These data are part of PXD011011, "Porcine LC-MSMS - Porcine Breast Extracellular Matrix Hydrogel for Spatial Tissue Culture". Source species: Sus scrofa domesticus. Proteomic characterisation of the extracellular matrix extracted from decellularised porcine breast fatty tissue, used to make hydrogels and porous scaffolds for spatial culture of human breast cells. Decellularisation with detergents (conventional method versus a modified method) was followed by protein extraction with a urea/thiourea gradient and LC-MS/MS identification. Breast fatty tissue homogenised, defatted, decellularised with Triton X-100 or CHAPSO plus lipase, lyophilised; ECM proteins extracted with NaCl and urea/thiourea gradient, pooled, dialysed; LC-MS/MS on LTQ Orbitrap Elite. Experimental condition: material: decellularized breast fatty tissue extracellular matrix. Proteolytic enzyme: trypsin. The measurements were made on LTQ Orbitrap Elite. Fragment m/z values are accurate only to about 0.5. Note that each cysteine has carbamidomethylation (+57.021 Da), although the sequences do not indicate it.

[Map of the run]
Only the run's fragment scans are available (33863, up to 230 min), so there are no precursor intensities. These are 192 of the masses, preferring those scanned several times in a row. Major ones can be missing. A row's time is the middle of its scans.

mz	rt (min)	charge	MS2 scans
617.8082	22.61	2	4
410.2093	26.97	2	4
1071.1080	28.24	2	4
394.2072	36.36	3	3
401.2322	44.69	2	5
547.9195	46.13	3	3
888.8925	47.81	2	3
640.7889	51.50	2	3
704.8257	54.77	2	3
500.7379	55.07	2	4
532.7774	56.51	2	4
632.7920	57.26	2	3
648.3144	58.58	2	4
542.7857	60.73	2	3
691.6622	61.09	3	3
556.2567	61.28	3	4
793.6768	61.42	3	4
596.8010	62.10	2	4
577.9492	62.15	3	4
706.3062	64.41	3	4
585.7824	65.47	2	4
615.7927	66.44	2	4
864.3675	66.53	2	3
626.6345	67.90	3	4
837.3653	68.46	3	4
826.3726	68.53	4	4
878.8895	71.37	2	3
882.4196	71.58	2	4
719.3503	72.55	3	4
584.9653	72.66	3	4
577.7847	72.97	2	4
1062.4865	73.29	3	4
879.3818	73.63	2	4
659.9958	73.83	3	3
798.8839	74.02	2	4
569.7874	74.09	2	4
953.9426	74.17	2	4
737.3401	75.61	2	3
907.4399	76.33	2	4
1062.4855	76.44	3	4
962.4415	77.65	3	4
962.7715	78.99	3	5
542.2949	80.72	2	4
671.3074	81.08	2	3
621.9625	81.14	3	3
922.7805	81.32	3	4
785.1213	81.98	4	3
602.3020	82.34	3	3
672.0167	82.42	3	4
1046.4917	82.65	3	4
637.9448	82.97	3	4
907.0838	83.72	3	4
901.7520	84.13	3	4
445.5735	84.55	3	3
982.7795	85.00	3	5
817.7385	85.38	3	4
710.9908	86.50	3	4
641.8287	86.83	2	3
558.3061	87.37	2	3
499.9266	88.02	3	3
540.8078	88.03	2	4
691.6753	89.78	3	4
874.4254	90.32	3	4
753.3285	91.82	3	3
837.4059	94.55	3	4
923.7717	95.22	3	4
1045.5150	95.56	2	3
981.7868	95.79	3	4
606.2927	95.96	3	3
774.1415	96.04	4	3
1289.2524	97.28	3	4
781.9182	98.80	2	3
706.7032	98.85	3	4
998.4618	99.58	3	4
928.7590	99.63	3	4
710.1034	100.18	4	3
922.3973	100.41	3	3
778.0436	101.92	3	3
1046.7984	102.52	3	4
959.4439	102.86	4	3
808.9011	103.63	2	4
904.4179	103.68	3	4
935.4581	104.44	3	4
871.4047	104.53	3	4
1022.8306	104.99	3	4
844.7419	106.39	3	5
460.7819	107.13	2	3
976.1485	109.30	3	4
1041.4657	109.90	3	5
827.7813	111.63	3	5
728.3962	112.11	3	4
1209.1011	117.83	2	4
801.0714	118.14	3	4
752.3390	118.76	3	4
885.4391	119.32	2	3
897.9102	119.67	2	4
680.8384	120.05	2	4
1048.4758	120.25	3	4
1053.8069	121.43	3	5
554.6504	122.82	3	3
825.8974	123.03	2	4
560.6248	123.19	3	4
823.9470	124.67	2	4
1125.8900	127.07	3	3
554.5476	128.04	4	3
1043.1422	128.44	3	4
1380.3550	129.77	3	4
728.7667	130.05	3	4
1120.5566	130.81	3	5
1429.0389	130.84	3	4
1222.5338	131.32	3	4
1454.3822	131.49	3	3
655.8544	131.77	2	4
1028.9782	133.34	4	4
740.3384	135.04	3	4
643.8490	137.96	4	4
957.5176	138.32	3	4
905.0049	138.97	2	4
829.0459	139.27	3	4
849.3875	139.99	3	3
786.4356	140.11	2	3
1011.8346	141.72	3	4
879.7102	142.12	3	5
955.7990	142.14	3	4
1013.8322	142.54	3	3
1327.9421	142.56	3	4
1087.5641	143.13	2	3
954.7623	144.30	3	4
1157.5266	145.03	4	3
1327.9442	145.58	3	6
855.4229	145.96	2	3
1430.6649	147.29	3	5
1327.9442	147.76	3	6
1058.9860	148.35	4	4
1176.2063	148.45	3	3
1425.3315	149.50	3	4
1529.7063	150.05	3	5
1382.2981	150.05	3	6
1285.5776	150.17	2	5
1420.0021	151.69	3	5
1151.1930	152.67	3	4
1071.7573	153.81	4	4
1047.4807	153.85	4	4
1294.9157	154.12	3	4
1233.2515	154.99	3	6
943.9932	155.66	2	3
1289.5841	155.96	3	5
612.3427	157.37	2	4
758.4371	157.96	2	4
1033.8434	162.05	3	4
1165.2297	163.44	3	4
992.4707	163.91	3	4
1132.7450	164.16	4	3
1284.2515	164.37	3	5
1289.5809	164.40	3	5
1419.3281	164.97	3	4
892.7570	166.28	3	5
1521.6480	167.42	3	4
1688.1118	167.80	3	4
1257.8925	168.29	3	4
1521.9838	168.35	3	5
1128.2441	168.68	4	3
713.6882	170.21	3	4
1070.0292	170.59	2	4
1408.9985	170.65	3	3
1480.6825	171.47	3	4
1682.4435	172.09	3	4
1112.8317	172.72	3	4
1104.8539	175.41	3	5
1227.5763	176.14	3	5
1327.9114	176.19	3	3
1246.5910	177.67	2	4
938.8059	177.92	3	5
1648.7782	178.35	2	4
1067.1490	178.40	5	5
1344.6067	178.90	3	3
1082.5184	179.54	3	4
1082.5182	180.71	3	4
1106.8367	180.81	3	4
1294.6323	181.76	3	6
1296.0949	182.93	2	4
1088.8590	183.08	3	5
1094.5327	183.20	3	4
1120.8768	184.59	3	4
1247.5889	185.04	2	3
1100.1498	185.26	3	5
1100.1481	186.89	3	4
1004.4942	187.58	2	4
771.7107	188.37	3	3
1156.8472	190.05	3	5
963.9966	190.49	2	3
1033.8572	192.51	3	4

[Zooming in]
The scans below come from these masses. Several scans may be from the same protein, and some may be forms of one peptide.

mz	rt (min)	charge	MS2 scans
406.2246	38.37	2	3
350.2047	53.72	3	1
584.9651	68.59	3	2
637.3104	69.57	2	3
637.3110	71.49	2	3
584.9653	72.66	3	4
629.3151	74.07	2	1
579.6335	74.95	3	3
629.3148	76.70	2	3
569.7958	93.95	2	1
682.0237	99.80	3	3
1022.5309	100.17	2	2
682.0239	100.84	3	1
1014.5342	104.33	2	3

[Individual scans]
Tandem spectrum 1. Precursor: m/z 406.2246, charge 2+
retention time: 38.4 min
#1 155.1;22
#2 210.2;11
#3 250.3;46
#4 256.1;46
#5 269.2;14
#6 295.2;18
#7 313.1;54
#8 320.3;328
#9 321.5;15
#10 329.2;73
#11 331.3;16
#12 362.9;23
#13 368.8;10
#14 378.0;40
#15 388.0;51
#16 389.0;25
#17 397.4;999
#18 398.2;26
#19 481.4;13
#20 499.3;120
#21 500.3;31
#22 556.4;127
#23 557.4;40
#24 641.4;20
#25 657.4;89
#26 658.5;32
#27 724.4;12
Ranking:
1) GPTGPAGVR: secure
Source protein: Alpha2 chain of type I collagen (COL1A2, A0A1S7J1Y9)
Peak labels:
| m/z | ion |
|---|---|
| 331.3 | y(3) |
| 499.3 | y(5) |
| 250.3 | y(5)^2 |
| 556.4 | y(6) |
| 657.4 | y(7) |
| 329.2 | y(7)^2 |
| 378.0 | y(8)^2 |
| 155.1 | b(2) |
| 256.1 | b(3) |
| 313.1 | b(4) |
| 320.3 | y(7)-H2O^2 |
| 295.2 | b(4)-H2O |
| 397.4 | precursor-H2O^2 |
| 500.3 | y(5) iso1 |
| 557.4 | y(6) iso1 |
| 658.5 | y(7) iso1 |

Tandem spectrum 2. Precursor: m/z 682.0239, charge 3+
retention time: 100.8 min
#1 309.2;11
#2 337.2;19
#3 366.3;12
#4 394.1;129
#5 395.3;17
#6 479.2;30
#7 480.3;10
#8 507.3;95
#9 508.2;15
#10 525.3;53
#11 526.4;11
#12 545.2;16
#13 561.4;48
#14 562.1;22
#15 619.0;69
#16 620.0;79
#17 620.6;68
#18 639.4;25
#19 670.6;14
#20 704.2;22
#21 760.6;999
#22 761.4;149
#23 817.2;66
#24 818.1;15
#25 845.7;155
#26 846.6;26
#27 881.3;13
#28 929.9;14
Ranking:
1) EGPAGLP(ox)GIDGRP(ox)GPIGPAGAR: outside chance
2) EGPAGLP(ox)GIDGRPGPIGP(ox)AGAR: outside chance
These differ only in where the modification sits.
Source protein: Alpha2 chain of type I collagen (COL1A2, A0A1S7J1Y9), if the peptide is right
Peak labels (first sequence):
| m/z | ion |
|---|---|
| 561.4 | y(12)^2 |
| 619.0 | y(13)^2 |
| 704.2 | y(15)^2 |
| 760.6 | y(16)^2 |
| 817.2 | y(17)^2 |
| 845.7 | y(18)^2 |
| 525.3 | b(6) |
| 394.1 | b(5)-H2O |
| 507.3 | b(6)-H2O or y(16)^3 |
| 395.3 | b(5)-H2O iso1 |
| 526.4 | b(6) iso1 |

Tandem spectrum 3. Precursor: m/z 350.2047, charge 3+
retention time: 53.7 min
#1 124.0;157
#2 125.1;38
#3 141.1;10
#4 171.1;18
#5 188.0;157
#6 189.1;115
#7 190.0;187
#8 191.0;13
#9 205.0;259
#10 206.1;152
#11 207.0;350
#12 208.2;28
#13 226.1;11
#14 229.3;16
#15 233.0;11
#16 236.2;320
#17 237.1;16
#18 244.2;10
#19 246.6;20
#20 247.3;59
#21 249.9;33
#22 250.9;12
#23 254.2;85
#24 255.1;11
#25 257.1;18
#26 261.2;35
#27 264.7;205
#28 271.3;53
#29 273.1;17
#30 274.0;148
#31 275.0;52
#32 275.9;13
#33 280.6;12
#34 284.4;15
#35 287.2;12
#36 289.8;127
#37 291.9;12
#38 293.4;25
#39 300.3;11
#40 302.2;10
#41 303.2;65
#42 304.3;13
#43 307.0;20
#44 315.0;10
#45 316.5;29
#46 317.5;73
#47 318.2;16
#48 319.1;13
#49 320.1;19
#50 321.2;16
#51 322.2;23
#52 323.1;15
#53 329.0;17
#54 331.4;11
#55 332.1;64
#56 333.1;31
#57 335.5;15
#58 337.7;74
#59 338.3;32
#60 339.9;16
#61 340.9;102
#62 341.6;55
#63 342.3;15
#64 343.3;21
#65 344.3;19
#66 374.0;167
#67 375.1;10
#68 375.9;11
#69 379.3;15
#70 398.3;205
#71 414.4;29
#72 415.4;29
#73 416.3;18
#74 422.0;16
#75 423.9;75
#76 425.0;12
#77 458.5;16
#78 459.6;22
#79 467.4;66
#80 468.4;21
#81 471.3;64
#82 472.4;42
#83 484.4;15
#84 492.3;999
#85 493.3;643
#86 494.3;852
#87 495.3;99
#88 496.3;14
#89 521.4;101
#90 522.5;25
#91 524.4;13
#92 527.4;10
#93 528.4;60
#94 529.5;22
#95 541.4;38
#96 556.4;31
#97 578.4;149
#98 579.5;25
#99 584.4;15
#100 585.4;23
Ranking:
1) RPGPIGPAGAR: secure
Source protein: Alpha2 chain of type I collagen (COL1A2, A0A1S7J1Y9)
Peak labels:
| m/z | ion |
|---|---|
| 303.2 | y(3) |
| 188.0 | y(4)^2 |
| 471.3 | y(5) |
| 236.2 | y(5)^2 |
| 528.4 | y(6) |
| 264.7 | y(6)^2 |
| 398.3 | y(9)^2 |
| 254.2 | b(2) |
| 205.0 | b(4)^2 |
| 521.4 | b(5) |
| 578.4 | b(6) |
| 289.8 | b(6)^2 |
| 374.0 | b(8)^2 or y(4) |
| 522.5 | b(5) iso1 |
| 529.5 | y(6) iso1 |
| 579.5 | b(6) iso1 |

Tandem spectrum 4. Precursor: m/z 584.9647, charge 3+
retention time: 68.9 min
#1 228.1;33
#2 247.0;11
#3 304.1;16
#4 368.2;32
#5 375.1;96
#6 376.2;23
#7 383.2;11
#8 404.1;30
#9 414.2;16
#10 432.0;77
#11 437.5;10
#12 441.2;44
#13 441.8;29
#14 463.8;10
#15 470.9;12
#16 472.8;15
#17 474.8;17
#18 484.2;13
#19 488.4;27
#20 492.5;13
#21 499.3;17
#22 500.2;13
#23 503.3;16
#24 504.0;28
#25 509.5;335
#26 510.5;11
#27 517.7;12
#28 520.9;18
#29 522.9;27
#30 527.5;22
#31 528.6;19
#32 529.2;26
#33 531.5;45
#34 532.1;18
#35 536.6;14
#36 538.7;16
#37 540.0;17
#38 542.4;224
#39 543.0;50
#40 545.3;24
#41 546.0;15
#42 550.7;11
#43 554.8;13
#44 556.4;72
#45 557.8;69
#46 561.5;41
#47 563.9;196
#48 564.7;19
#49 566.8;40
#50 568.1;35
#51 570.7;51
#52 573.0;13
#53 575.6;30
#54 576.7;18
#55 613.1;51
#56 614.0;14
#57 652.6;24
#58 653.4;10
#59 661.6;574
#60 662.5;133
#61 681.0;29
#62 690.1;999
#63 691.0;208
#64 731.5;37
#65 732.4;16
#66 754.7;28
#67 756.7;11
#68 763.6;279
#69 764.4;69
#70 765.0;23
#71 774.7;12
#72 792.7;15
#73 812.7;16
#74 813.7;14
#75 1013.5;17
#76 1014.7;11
Ranking: no confident match

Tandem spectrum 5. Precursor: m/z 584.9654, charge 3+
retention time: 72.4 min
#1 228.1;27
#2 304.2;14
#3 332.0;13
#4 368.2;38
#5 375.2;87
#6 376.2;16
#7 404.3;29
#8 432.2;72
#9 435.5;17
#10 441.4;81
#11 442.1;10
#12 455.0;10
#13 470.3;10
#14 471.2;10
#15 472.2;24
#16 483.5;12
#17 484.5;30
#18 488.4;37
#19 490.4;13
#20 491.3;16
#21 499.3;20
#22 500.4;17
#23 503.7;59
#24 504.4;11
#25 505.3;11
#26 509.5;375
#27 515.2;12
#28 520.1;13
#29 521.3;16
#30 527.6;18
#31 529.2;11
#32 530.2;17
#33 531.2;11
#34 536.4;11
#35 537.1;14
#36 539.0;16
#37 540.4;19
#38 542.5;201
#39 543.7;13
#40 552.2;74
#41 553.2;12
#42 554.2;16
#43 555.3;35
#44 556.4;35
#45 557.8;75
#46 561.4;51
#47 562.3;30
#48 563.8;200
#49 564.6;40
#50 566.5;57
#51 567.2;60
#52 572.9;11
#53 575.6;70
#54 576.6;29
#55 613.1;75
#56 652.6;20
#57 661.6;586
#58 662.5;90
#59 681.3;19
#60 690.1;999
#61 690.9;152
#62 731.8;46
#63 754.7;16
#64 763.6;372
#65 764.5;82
Ranking:
1) AGVM(ox)GPP(ox)GSRGPTGPAGVR: favoured
Source protein: Alpha2 chain of type I collagen (COL1A2, A0A1S7J1Y9), if the peptide is right
Peak labels:
| m/z | ion |
|---|---|
| 499.3 | y(5) |
| 484.5 | y(10)^2 |
| 613.1 | y(13)^2 |
| 661.6 | y(14)^2 |
| 441.4 | y(14)^3 |
| 690.1 | y(15)^2 |
| 763.6 | y(16)^2 |
| 509.5 | y(16)^3 |
| 542.5 | y(17)^3 |
| 228.1 | b(3) |
| 375.2 | b(4) |
| 432.2 | b(5) |
| 376.2 | b(4) iso1 |

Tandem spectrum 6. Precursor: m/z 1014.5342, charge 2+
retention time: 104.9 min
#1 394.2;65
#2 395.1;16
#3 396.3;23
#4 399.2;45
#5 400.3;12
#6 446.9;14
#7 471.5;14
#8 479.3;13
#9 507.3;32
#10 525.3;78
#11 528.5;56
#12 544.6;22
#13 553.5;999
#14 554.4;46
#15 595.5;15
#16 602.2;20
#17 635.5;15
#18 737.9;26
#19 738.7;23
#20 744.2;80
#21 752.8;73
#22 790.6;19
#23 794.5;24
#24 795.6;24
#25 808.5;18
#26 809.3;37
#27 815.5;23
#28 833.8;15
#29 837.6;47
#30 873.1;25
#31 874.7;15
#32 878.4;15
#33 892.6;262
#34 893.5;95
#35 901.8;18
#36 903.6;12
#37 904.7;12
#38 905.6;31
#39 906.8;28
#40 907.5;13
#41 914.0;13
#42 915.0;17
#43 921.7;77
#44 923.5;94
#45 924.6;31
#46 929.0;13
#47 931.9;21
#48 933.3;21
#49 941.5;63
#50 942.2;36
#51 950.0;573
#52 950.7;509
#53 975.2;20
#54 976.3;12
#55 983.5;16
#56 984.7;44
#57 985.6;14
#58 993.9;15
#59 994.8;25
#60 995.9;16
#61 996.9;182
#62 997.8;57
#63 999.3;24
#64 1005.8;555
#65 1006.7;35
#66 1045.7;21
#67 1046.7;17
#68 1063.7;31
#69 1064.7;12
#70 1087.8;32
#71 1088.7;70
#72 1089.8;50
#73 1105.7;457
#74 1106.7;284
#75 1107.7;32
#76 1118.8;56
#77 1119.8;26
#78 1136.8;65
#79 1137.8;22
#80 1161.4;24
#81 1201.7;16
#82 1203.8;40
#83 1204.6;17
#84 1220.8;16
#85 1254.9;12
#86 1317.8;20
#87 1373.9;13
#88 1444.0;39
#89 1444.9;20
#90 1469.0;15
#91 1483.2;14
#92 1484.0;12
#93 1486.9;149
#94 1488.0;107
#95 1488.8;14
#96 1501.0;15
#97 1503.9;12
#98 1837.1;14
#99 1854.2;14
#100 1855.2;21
Ranking:
1) EGPAGLP(ox)GIDGRPGPIGPAGAR: favoured
Source protein: Alpha2 chain of type I collagen (COL1A2, A0A1S7J1Y9), if the peptide is right
Peak labels:
| m/z | ion |
|---|---|
| 795.6 | y(9) |
| 892.6 | y(10) |
| 1105.7 | y(12) |
| 553.5 | y(12)^2 |
| 837.6 | y(18)^2 |
| 873.1 | y(19)^2 |
| 921.7 | y(20)^2 |
| 950.0 | y(21)^2 |
| 525.3 | b(6) |
| 923.5 | b(10) |
| 1136.8 | b(12) |
| 1088.7 | y(12)-NH3 |
| 1486.9 | y(16)-NH3 |
| 394.2 | b(5)-H2O |
| 507.3 | b(6)-H2O |
| 905.6 | b(10)-H2O |
| 1118.8 | b(12)-H2O |
| 1005.8 | precursor-H2O^2 |
| 395.1 | b(5)-H2O iso1 |
| 893.5 | y(10) iso1 |
| 924.6 | b(10) iso1 |
| 1089.8 | y(12)-NH3 iso1 |
| 1106.7 | y(12) iso1 |
| 1119.8 | b(12)-H2O iso1 |
| 1137.8 | b(12) iso1 |
| 1488.0 | y(16)-NH3 iso1 |

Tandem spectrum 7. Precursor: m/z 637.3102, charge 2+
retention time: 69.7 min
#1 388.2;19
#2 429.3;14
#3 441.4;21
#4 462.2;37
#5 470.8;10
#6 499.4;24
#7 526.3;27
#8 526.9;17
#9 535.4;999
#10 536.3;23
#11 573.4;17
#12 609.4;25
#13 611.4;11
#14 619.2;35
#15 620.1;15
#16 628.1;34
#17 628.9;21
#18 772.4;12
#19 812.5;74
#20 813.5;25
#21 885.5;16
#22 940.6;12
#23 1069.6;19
Ranking:
1) GFP(ox)GSP(ox)GNVGPAGK: outside chance
Source protein: Alpha2 chain of type I collagen (COL1A2, A0A1S7J1Y9), if the peptide is right
Peak labels:
| m/z | ion |
|---|---|
| 429.3 | y(5) |
| 812.5 | y(9) |
| 535.4 | y(12)^2 |
| 462.2 | b(5) |
| 441.4 | y(10)-H2O^2 |
| 526.3 | y(12)-H2O^2 |
| 813.5 | y(9) iso1 |

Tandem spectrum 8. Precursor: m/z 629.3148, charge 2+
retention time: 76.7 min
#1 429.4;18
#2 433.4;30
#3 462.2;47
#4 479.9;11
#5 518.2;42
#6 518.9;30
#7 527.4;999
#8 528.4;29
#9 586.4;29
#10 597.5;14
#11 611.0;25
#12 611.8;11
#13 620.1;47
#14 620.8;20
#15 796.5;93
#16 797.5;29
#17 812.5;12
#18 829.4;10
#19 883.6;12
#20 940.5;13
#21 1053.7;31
Ranking:
1) GFP(ox)GSPGNVGPAGK: uncertain
Source protein: Alpha2 chain of type I collagen (COL1A2, A0A1S7J1Y9), if the peptide is right
Peak labels:
| m/z | ion |
|---|---|
| 429.4 | y(5) |
| 528.4 | y(6) |
| 796.5 | y(9) |
| 1053.7 | y(12) |
| 527.4 | y(12)^2 |
| 462.2 | b(5) |
| 829.4 | b(9) |
| 433.4 | y(10)-H2O^2 |
| 797.5 | y(9) iso1 |

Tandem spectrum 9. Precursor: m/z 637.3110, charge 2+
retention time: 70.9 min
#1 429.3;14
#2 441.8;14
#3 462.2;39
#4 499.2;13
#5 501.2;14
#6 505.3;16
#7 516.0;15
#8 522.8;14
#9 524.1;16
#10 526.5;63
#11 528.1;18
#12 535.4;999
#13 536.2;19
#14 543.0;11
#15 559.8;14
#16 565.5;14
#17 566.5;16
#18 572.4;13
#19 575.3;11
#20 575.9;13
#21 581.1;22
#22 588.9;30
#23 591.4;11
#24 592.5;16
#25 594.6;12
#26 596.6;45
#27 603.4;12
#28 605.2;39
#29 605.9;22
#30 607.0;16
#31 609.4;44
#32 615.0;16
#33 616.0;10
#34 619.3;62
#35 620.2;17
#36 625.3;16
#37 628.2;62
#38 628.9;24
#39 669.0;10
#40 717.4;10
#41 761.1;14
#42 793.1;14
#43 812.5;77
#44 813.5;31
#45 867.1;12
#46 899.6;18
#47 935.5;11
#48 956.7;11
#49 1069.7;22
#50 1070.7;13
Ranking:
1) GFP(ox)GSP(ox)GNVGPAGK: favoured
Source protein: Alpha2 chain of type I collagen (COL1A2, A0A1S7J1Y9), if the peptide is right
Peak labels:
| m/z | ion |
|---|---|
| 812.5 | y(9) |
| 1069.7 | y(12) |
| 535.4 | y(12)^2 |
| 462.2 | b(5) |
| 813.5 | y(9) iso1 |
| 1070.7 | y(12) iso1 |

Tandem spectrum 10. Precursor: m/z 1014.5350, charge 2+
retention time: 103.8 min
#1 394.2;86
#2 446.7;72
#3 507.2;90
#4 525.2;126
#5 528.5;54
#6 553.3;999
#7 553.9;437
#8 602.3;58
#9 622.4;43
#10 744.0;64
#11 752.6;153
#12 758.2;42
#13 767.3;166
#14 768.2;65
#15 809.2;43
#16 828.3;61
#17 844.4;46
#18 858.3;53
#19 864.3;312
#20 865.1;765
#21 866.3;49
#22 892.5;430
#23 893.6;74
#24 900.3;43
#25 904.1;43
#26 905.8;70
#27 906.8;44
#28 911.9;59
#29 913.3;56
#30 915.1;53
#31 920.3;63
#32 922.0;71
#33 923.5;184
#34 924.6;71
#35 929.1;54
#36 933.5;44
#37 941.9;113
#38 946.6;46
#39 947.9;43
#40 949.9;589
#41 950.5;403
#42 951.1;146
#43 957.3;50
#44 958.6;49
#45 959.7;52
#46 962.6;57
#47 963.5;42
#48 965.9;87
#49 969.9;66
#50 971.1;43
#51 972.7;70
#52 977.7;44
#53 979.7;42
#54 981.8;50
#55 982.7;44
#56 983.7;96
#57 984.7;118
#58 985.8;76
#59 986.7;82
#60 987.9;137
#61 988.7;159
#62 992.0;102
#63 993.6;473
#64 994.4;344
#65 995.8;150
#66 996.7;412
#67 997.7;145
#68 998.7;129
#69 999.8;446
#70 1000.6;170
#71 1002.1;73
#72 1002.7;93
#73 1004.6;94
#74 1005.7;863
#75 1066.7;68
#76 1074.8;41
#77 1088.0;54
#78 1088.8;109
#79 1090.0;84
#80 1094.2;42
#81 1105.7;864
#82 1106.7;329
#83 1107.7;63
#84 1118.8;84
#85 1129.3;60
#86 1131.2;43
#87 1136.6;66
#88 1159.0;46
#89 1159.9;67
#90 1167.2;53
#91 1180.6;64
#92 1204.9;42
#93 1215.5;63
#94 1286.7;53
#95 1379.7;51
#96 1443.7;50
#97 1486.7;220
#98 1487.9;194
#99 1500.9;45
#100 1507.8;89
Ranking:
1) EGPAGLP(ox)GIDGRPGPIGPAGAR: uncertain
Source protein: Alpha2 chain of type I collagen (COL1A2, A0A1S7J1Y9), if the peptide is right
Peak labels:
| m/z | ion |
|---|---|
| 528.5 | y(6) |
| 892.5 | y(10) |
| 1105.7 | y(12) |
| 553.3 | y(12)^2 |
| 752.6 | y(16)^2 |
| 949.9 | y(21)^2 |
| 525.2 | b(6) |
| 923.5 | b(10) |
| 1136.6 | b(12) |
| 1500.9 | b(16) |
| 1486.7 | y(16)-NH3 |
| 394.2 | b(5)-H2O |
| 507.2 | b(6)-H2O |
| 1215.5 | b(13)-H2O |
| 1005.7 | precursor-H2O^2 |
| 893.6 | y(10) iso1 |
| 924.6 | b(10) iso1 |
| 1106.7 | y(12) iso1 |
| 1487.9 | y(16)-NH3 iso1 |

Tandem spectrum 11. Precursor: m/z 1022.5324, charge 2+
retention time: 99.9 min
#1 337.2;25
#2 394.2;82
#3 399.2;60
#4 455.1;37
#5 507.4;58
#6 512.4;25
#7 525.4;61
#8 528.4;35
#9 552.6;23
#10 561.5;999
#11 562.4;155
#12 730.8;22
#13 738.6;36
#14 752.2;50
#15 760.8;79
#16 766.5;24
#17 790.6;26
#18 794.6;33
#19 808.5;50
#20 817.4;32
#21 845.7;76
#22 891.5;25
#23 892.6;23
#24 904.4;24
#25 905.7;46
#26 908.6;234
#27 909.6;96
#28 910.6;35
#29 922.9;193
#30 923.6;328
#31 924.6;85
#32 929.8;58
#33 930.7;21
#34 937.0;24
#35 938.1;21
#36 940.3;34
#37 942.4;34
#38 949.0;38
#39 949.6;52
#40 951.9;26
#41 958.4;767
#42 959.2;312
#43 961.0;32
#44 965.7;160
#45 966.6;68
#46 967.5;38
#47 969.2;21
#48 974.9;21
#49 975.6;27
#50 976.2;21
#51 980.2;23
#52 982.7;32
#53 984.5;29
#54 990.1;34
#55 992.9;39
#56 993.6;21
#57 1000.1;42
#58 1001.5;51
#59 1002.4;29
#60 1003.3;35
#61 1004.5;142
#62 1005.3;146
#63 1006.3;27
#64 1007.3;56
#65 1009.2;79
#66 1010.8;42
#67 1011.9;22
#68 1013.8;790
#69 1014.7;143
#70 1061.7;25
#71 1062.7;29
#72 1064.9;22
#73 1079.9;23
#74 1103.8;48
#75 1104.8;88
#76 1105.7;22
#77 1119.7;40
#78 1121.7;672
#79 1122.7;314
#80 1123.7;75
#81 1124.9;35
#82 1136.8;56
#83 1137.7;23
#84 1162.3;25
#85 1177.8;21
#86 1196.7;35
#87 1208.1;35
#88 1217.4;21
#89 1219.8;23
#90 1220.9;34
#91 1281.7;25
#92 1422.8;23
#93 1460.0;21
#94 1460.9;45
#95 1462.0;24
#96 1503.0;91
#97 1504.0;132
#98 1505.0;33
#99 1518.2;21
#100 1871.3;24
Ranking:
1) EGPAGLP(ox)GIDGRP(ox)GPIGPAGAR: uncertain
Source protein: Alpha2 chain of type I collagen (COL1A2, A0A1S7J1Y9), if the peptide is right
Peak labels:
| m/z | ion |
|---|---|
| 528.4 | y(6) |
| 738.6 | y(8) |
| 908.6 | y(10) |
| 1121.7 | y(12) |
| 561.5 | y(12)^2 |
| 958.4 | y(21)^2 |
| 525.4 | b(6) |
| 808.5 | b(9) |
| 923.6 | b(10) |
| 1136.8 | b(12) |
| 1104.8 | y(12)-NH3 |
| 1219.8 | y(13)-NH3 |
| 1503.0 | y(16)-NH3 |
| 337.2 | b(4)-H2O |
| 394.2 | b(5)-H2O |
| 507.4 | b(6)-H2O |
| 790.6 | b(9)-H2O |
| 905.7 | b(10)-H2O |
| 1119.7 | b(12)-NH3 |
| 1013.8 | precursor-H2O^2 |
| 909.6 | y(10) iso1 |
| 924.6 | b(10) iso1 |
| 1105.7 | y(12)-NH3 iso1 |
| 1122.7 | y(12) iso1 |
| 1137.7 | b(12) iso1 |

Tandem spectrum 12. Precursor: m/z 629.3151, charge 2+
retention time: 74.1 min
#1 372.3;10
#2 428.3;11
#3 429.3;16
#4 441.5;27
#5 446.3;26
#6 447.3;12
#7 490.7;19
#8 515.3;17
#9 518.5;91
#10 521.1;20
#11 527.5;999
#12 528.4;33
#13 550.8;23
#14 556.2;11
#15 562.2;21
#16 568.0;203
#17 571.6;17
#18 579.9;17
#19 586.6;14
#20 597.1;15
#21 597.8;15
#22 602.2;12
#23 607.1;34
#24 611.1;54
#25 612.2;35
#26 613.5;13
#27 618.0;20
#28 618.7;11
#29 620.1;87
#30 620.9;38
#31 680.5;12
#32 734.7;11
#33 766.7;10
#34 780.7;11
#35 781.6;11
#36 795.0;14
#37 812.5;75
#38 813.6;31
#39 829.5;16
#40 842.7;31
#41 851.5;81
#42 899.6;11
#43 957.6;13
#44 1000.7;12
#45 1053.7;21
Ranking:
1) GFPGSP(ox)GNVGPAGK: uncertain
Source protein: Alpha2 chain of type I collagen (COL1A2, A0A1S7J1Y9), if the peptide is right
Peak labels:
| m/z | ion |
|---|---|
| 528.4 | y(6) |
| 1053.7 | y(12) |
| 527.5 | y(12)^2 |
| 446.3 | b(5) |
| 518.5 | y(12)-H2O^2 |
| 620.1 | precursor-H2O^2 |

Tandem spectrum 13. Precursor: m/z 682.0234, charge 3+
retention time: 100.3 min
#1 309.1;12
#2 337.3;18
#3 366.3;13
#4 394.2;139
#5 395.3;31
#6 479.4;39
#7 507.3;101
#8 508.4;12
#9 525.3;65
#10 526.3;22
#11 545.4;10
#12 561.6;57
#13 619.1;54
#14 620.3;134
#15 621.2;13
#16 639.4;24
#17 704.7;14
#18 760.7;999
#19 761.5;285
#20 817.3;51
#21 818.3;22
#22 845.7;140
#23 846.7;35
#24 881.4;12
Ranking:
1) EGPAGLP(ox)GIDGRP(ox)GPIGPAGAR: outside chance
2) EGPAGLP(ox)GIDGRPGPIGP(ox)AGAR: outside chance
These differ only in where the modification sits.
Source protein: Alpha2 chain of type I collagen (COL1A2, A0A1S7J1Y9), if the peptide is right
Peak labels (first sequence):
| m/z | ion |
|---|---|
| 561.6 | y(12)^2 |
| 619.1 | y(13)^2 |
| 760.7 | y(16)^2 |
| 817.3 | y(17)^2 |
| 845.7 | y(18)^2 |
| 525.3 | b(6) |
| 394.2 | b(5)-H2O |
| 507.3 | b(6)-H2O or y(16)^3 |
| 620.3 | b(7)-H2O or y(20)^3 |
| 395.3 | b(5)-H2O iso1 |
| 526.3 | b(6) iso1 |

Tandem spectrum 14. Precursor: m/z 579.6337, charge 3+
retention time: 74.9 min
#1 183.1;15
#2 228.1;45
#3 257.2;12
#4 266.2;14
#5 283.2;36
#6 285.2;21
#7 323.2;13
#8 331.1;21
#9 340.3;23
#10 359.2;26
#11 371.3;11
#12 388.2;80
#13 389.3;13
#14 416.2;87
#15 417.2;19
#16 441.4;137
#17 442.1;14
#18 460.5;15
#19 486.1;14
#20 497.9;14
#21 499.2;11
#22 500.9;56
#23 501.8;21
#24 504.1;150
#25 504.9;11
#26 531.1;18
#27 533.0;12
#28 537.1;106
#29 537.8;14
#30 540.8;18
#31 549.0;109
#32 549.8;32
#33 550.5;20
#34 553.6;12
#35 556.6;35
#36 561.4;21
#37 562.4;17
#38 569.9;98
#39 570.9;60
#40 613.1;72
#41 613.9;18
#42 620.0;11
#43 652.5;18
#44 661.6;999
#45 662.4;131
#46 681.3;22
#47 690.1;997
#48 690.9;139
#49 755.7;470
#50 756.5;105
Ranking:
1) AGVMGPP(ox)GSRGPTGPAGVR: outside chance
Source protein: Alpha2 chain of type I collagen (COL1A2, A0A1S7J1Y9), if the peptide is right
Peak labels:
| m/z | ion |
|---|---|
| 613.1 | y(13)^2 |
| 661.6 | y(14)^2 |
| 441.4 | y(14)^3 |
| 690.1 | y(15)^2 |
| 755.7 | y(16)^2 |
| 504.1 | y(16)^3 |
| 537.1 | y(17)^3 |
| 228.1 | b(3) |
| 359.2 | b(4) |
| 416.2 | b(5) |
| 388.2 | a(5) |
| 417.2 | b(5) iso1 |

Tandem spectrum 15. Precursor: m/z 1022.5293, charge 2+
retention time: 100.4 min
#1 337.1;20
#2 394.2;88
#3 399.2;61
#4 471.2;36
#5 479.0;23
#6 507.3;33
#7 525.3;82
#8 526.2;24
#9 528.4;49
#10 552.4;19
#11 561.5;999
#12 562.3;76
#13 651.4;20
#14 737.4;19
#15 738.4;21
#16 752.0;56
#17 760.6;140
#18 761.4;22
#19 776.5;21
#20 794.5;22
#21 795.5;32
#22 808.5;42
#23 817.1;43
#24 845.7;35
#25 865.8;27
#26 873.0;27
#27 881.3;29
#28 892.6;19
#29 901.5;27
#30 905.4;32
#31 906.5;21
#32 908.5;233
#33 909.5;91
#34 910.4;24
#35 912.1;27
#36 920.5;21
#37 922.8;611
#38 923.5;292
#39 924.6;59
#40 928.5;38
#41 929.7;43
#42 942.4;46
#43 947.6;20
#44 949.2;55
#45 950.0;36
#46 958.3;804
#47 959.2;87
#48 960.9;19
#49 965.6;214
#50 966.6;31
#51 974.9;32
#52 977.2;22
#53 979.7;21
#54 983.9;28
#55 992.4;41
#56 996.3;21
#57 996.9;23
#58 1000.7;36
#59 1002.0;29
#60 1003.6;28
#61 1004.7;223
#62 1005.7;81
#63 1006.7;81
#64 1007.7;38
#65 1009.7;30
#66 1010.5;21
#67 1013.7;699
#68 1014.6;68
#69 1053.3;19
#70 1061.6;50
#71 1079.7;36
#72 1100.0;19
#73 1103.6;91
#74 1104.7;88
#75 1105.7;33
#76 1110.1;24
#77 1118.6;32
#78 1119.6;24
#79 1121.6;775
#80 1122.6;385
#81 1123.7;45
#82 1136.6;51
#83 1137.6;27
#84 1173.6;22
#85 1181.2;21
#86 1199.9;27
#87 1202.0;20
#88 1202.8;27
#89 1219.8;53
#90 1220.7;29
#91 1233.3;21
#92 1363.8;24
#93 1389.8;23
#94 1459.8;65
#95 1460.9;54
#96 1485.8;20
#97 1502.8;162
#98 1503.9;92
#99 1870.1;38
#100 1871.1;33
Ranking:
1) EGPAGLP(ox)GIDGRP(ox)GPIGPAGAR: favoured
Source protein: Alpha2 chain of type I collagen (COL1A2, A0A1S7J1Y9), if the peptide is right
Peak labels:
| m/z | ion |
|---|---|
| 471.2 | y(5) |
| 528.4 | y(6) |
| 738.4 | y(8) |
| 795.5 | y(9) |
| 908.5 | y(10) |
| 1121.6 | y(12) |
| 561.5 | y(12)^2 |
| 760.6 | y(16)^2 |
| 817.1 | y(17)^2 |
| 958.3 | y(21)^2 |
| 525.3 | b(6) |
| 808.5 | b(9) |
| 1136.6 | b(12) |
| 1870.1 | b(21) |
| 1103.6 | y(12)-H2O |
| 1389.8 | y(15)-NH3 |
| 1502.8 | y(16)-NH3 |
| 337.1 | b(4)-H2O |
| 394.2 | b(5)-H2O |
| 507.3 | b(6)-H2O |
| 905.4 | b(10)-H2O |
| 1118.6 | b(12)-H2O |
| 1013.7 | precursor-H2O^2 |
| 526.2 | b(6) iso1 |
| 906.5 | b(10)-H2O iso1 |
| 909.5 | y(10) iso1 |
| 1122.6 | y(12) iso1 |
| 1137.6 | b(12) iso1 |
| 1503.9 | y(16)-NH3 iso1 |
| 1871.1 | b(21) iso1 |

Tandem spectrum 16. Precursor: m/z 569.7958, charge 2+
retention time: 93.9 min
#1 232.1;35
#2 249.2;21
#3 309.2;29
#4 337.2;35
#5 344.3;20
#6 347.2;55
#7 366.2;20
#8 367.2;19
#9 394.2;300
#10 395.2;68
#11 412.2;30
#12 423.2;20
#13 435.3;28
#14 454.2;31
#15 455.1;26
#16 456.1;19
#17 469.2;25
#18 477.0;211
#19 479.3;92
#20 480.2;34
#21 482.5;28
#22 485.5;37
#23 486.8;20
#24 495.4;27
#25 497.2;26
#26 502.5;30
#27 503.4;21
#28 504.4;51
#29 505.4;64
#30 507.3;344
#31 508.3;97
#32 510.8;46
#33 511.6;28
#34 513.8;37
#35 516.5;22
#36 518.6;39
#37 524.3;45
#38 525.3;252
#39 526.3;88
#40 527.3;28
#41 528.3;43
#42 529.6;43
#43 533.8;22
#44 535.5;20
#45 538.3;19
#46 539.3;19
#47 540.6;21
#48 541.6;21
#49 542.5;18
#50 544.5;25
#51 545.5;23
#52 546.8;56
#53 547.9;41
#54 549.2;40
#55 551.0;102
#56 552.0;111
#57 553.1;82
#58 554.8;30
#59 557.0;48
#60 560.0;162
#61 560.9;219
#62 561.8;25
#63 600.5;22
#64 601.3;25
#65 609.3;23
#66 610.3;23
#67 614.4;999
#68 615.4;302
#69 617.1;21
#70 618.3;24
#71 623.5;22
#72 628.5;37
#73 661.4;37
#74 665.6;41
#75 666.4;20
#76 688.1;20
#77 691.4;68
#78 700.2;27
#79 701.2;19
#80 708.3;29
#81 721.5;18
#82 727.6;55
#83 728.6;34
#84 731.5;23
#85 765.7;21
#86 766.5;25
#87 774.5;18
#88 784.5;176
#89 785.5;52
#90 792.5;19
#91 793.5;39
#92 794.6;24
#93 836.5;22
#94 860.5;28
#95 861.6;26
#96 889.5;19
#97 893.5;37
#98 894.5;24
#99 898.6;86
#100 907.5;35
Ranking:
1) EGPAGLPGIDGR: secure
Source protein: Alpha2 chain of type I collagen (COL1A2, A0A1S7J1Y9)
Peak labels:
| m/z | ion |
|---|---|
| 232.1 | y(2) |
| 347.2 | y(3) |
| 614.4 | y(6) |
| 784.5 | y(8) |
| 477.0 | y(10)^2 |
| 412.2 | b(5) |
| 525.3 | b(6) |
| 907.5 | b(10) |
| 766.5 | y(8)-H2O |
| 337.2 | b(4)-H2O |
| 394.2 | b(5)-H2O |
| 507.3 | b(6)-H2O |
| 661.4 | b(8)-H2O |
| 774.5 | b(9)-H2O |
| 889.5 | b(10)-H2O |
| 560.9 | precursor-H2O^2 |
| 395.2 | b(5)-H2O iso1 |
| 508.3 | b(6)-H2O iso1 |
| 526.3 | b(6) iso1 |
| 615.4 | y(6) iso1 |
| 785.5 | y(8) iso1 |

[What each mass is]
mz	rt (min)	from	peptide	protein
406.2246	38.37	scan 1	GPTGPAGVR	COL1A2
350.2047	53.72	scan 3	RPGPIGPAGAR	COL1A2
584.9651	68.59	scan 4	unknown	-
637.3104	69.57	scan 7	GFP(ox)GSP(ox)GNVGPAGK (only a guess)	COL1A2, if the peptide is right
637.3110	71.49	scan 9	GFP(ox)GSP(ox)GNVGPAGK (uncertain)	COL1A2, if the peptide is right
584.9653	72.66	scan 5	AGVM(ox)GPP(ox)GSRGPTGPAGVR (uncertain)	COL1A2, if the peptide is right
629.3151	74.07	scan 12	GFPGSP(ox)GNVGPAGK (only a guess)	COL1A2, if the peptide is right
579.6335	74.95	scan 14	AGVMGPP(ox)GSRGPTGPAGVR (only a guess)	COL1A2, if the peptide is right
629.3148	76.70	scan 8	GFP(ox)GSPGNVGPAGK (only a guess)	COL1A2, if the peptide is right
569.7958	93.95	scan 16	EGPAGLPGIDGR	COL1A2
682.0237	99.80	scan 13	EGPAGLP(ox)GIDGRP(ox)GPIGPAGAR (only a guess)	COL1A2, if the peptide is right
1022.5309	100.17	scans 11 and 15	EGPAGLP(ox)GIDGRP(ox)GPIGPAGAR (uncertain)	COL1A2, if the peptide is right
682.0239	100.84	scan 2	EGPAGLP(ox)GIDGRP(ox)GPIGPAGAR (only a guess)	COL1A2, if the peptide is right
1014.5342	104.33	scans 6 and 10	EGPAGLP(ox)GIDGRPGPIGPAGAR (uncertain)	COL1A2, if the peptide is right

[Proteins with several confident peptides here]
- Scans 1, 3 and 16: 3 peptides of Alpha2 chain of type I collagen (COL1A2, A0A1S7J1Y9). These scans cover residues 424-432 and 465-486 of its 1366 residues. Scans 2, 5, 6, 7, 8, 9, 10, 11, 12, 13, 14 and 15 may belong here too.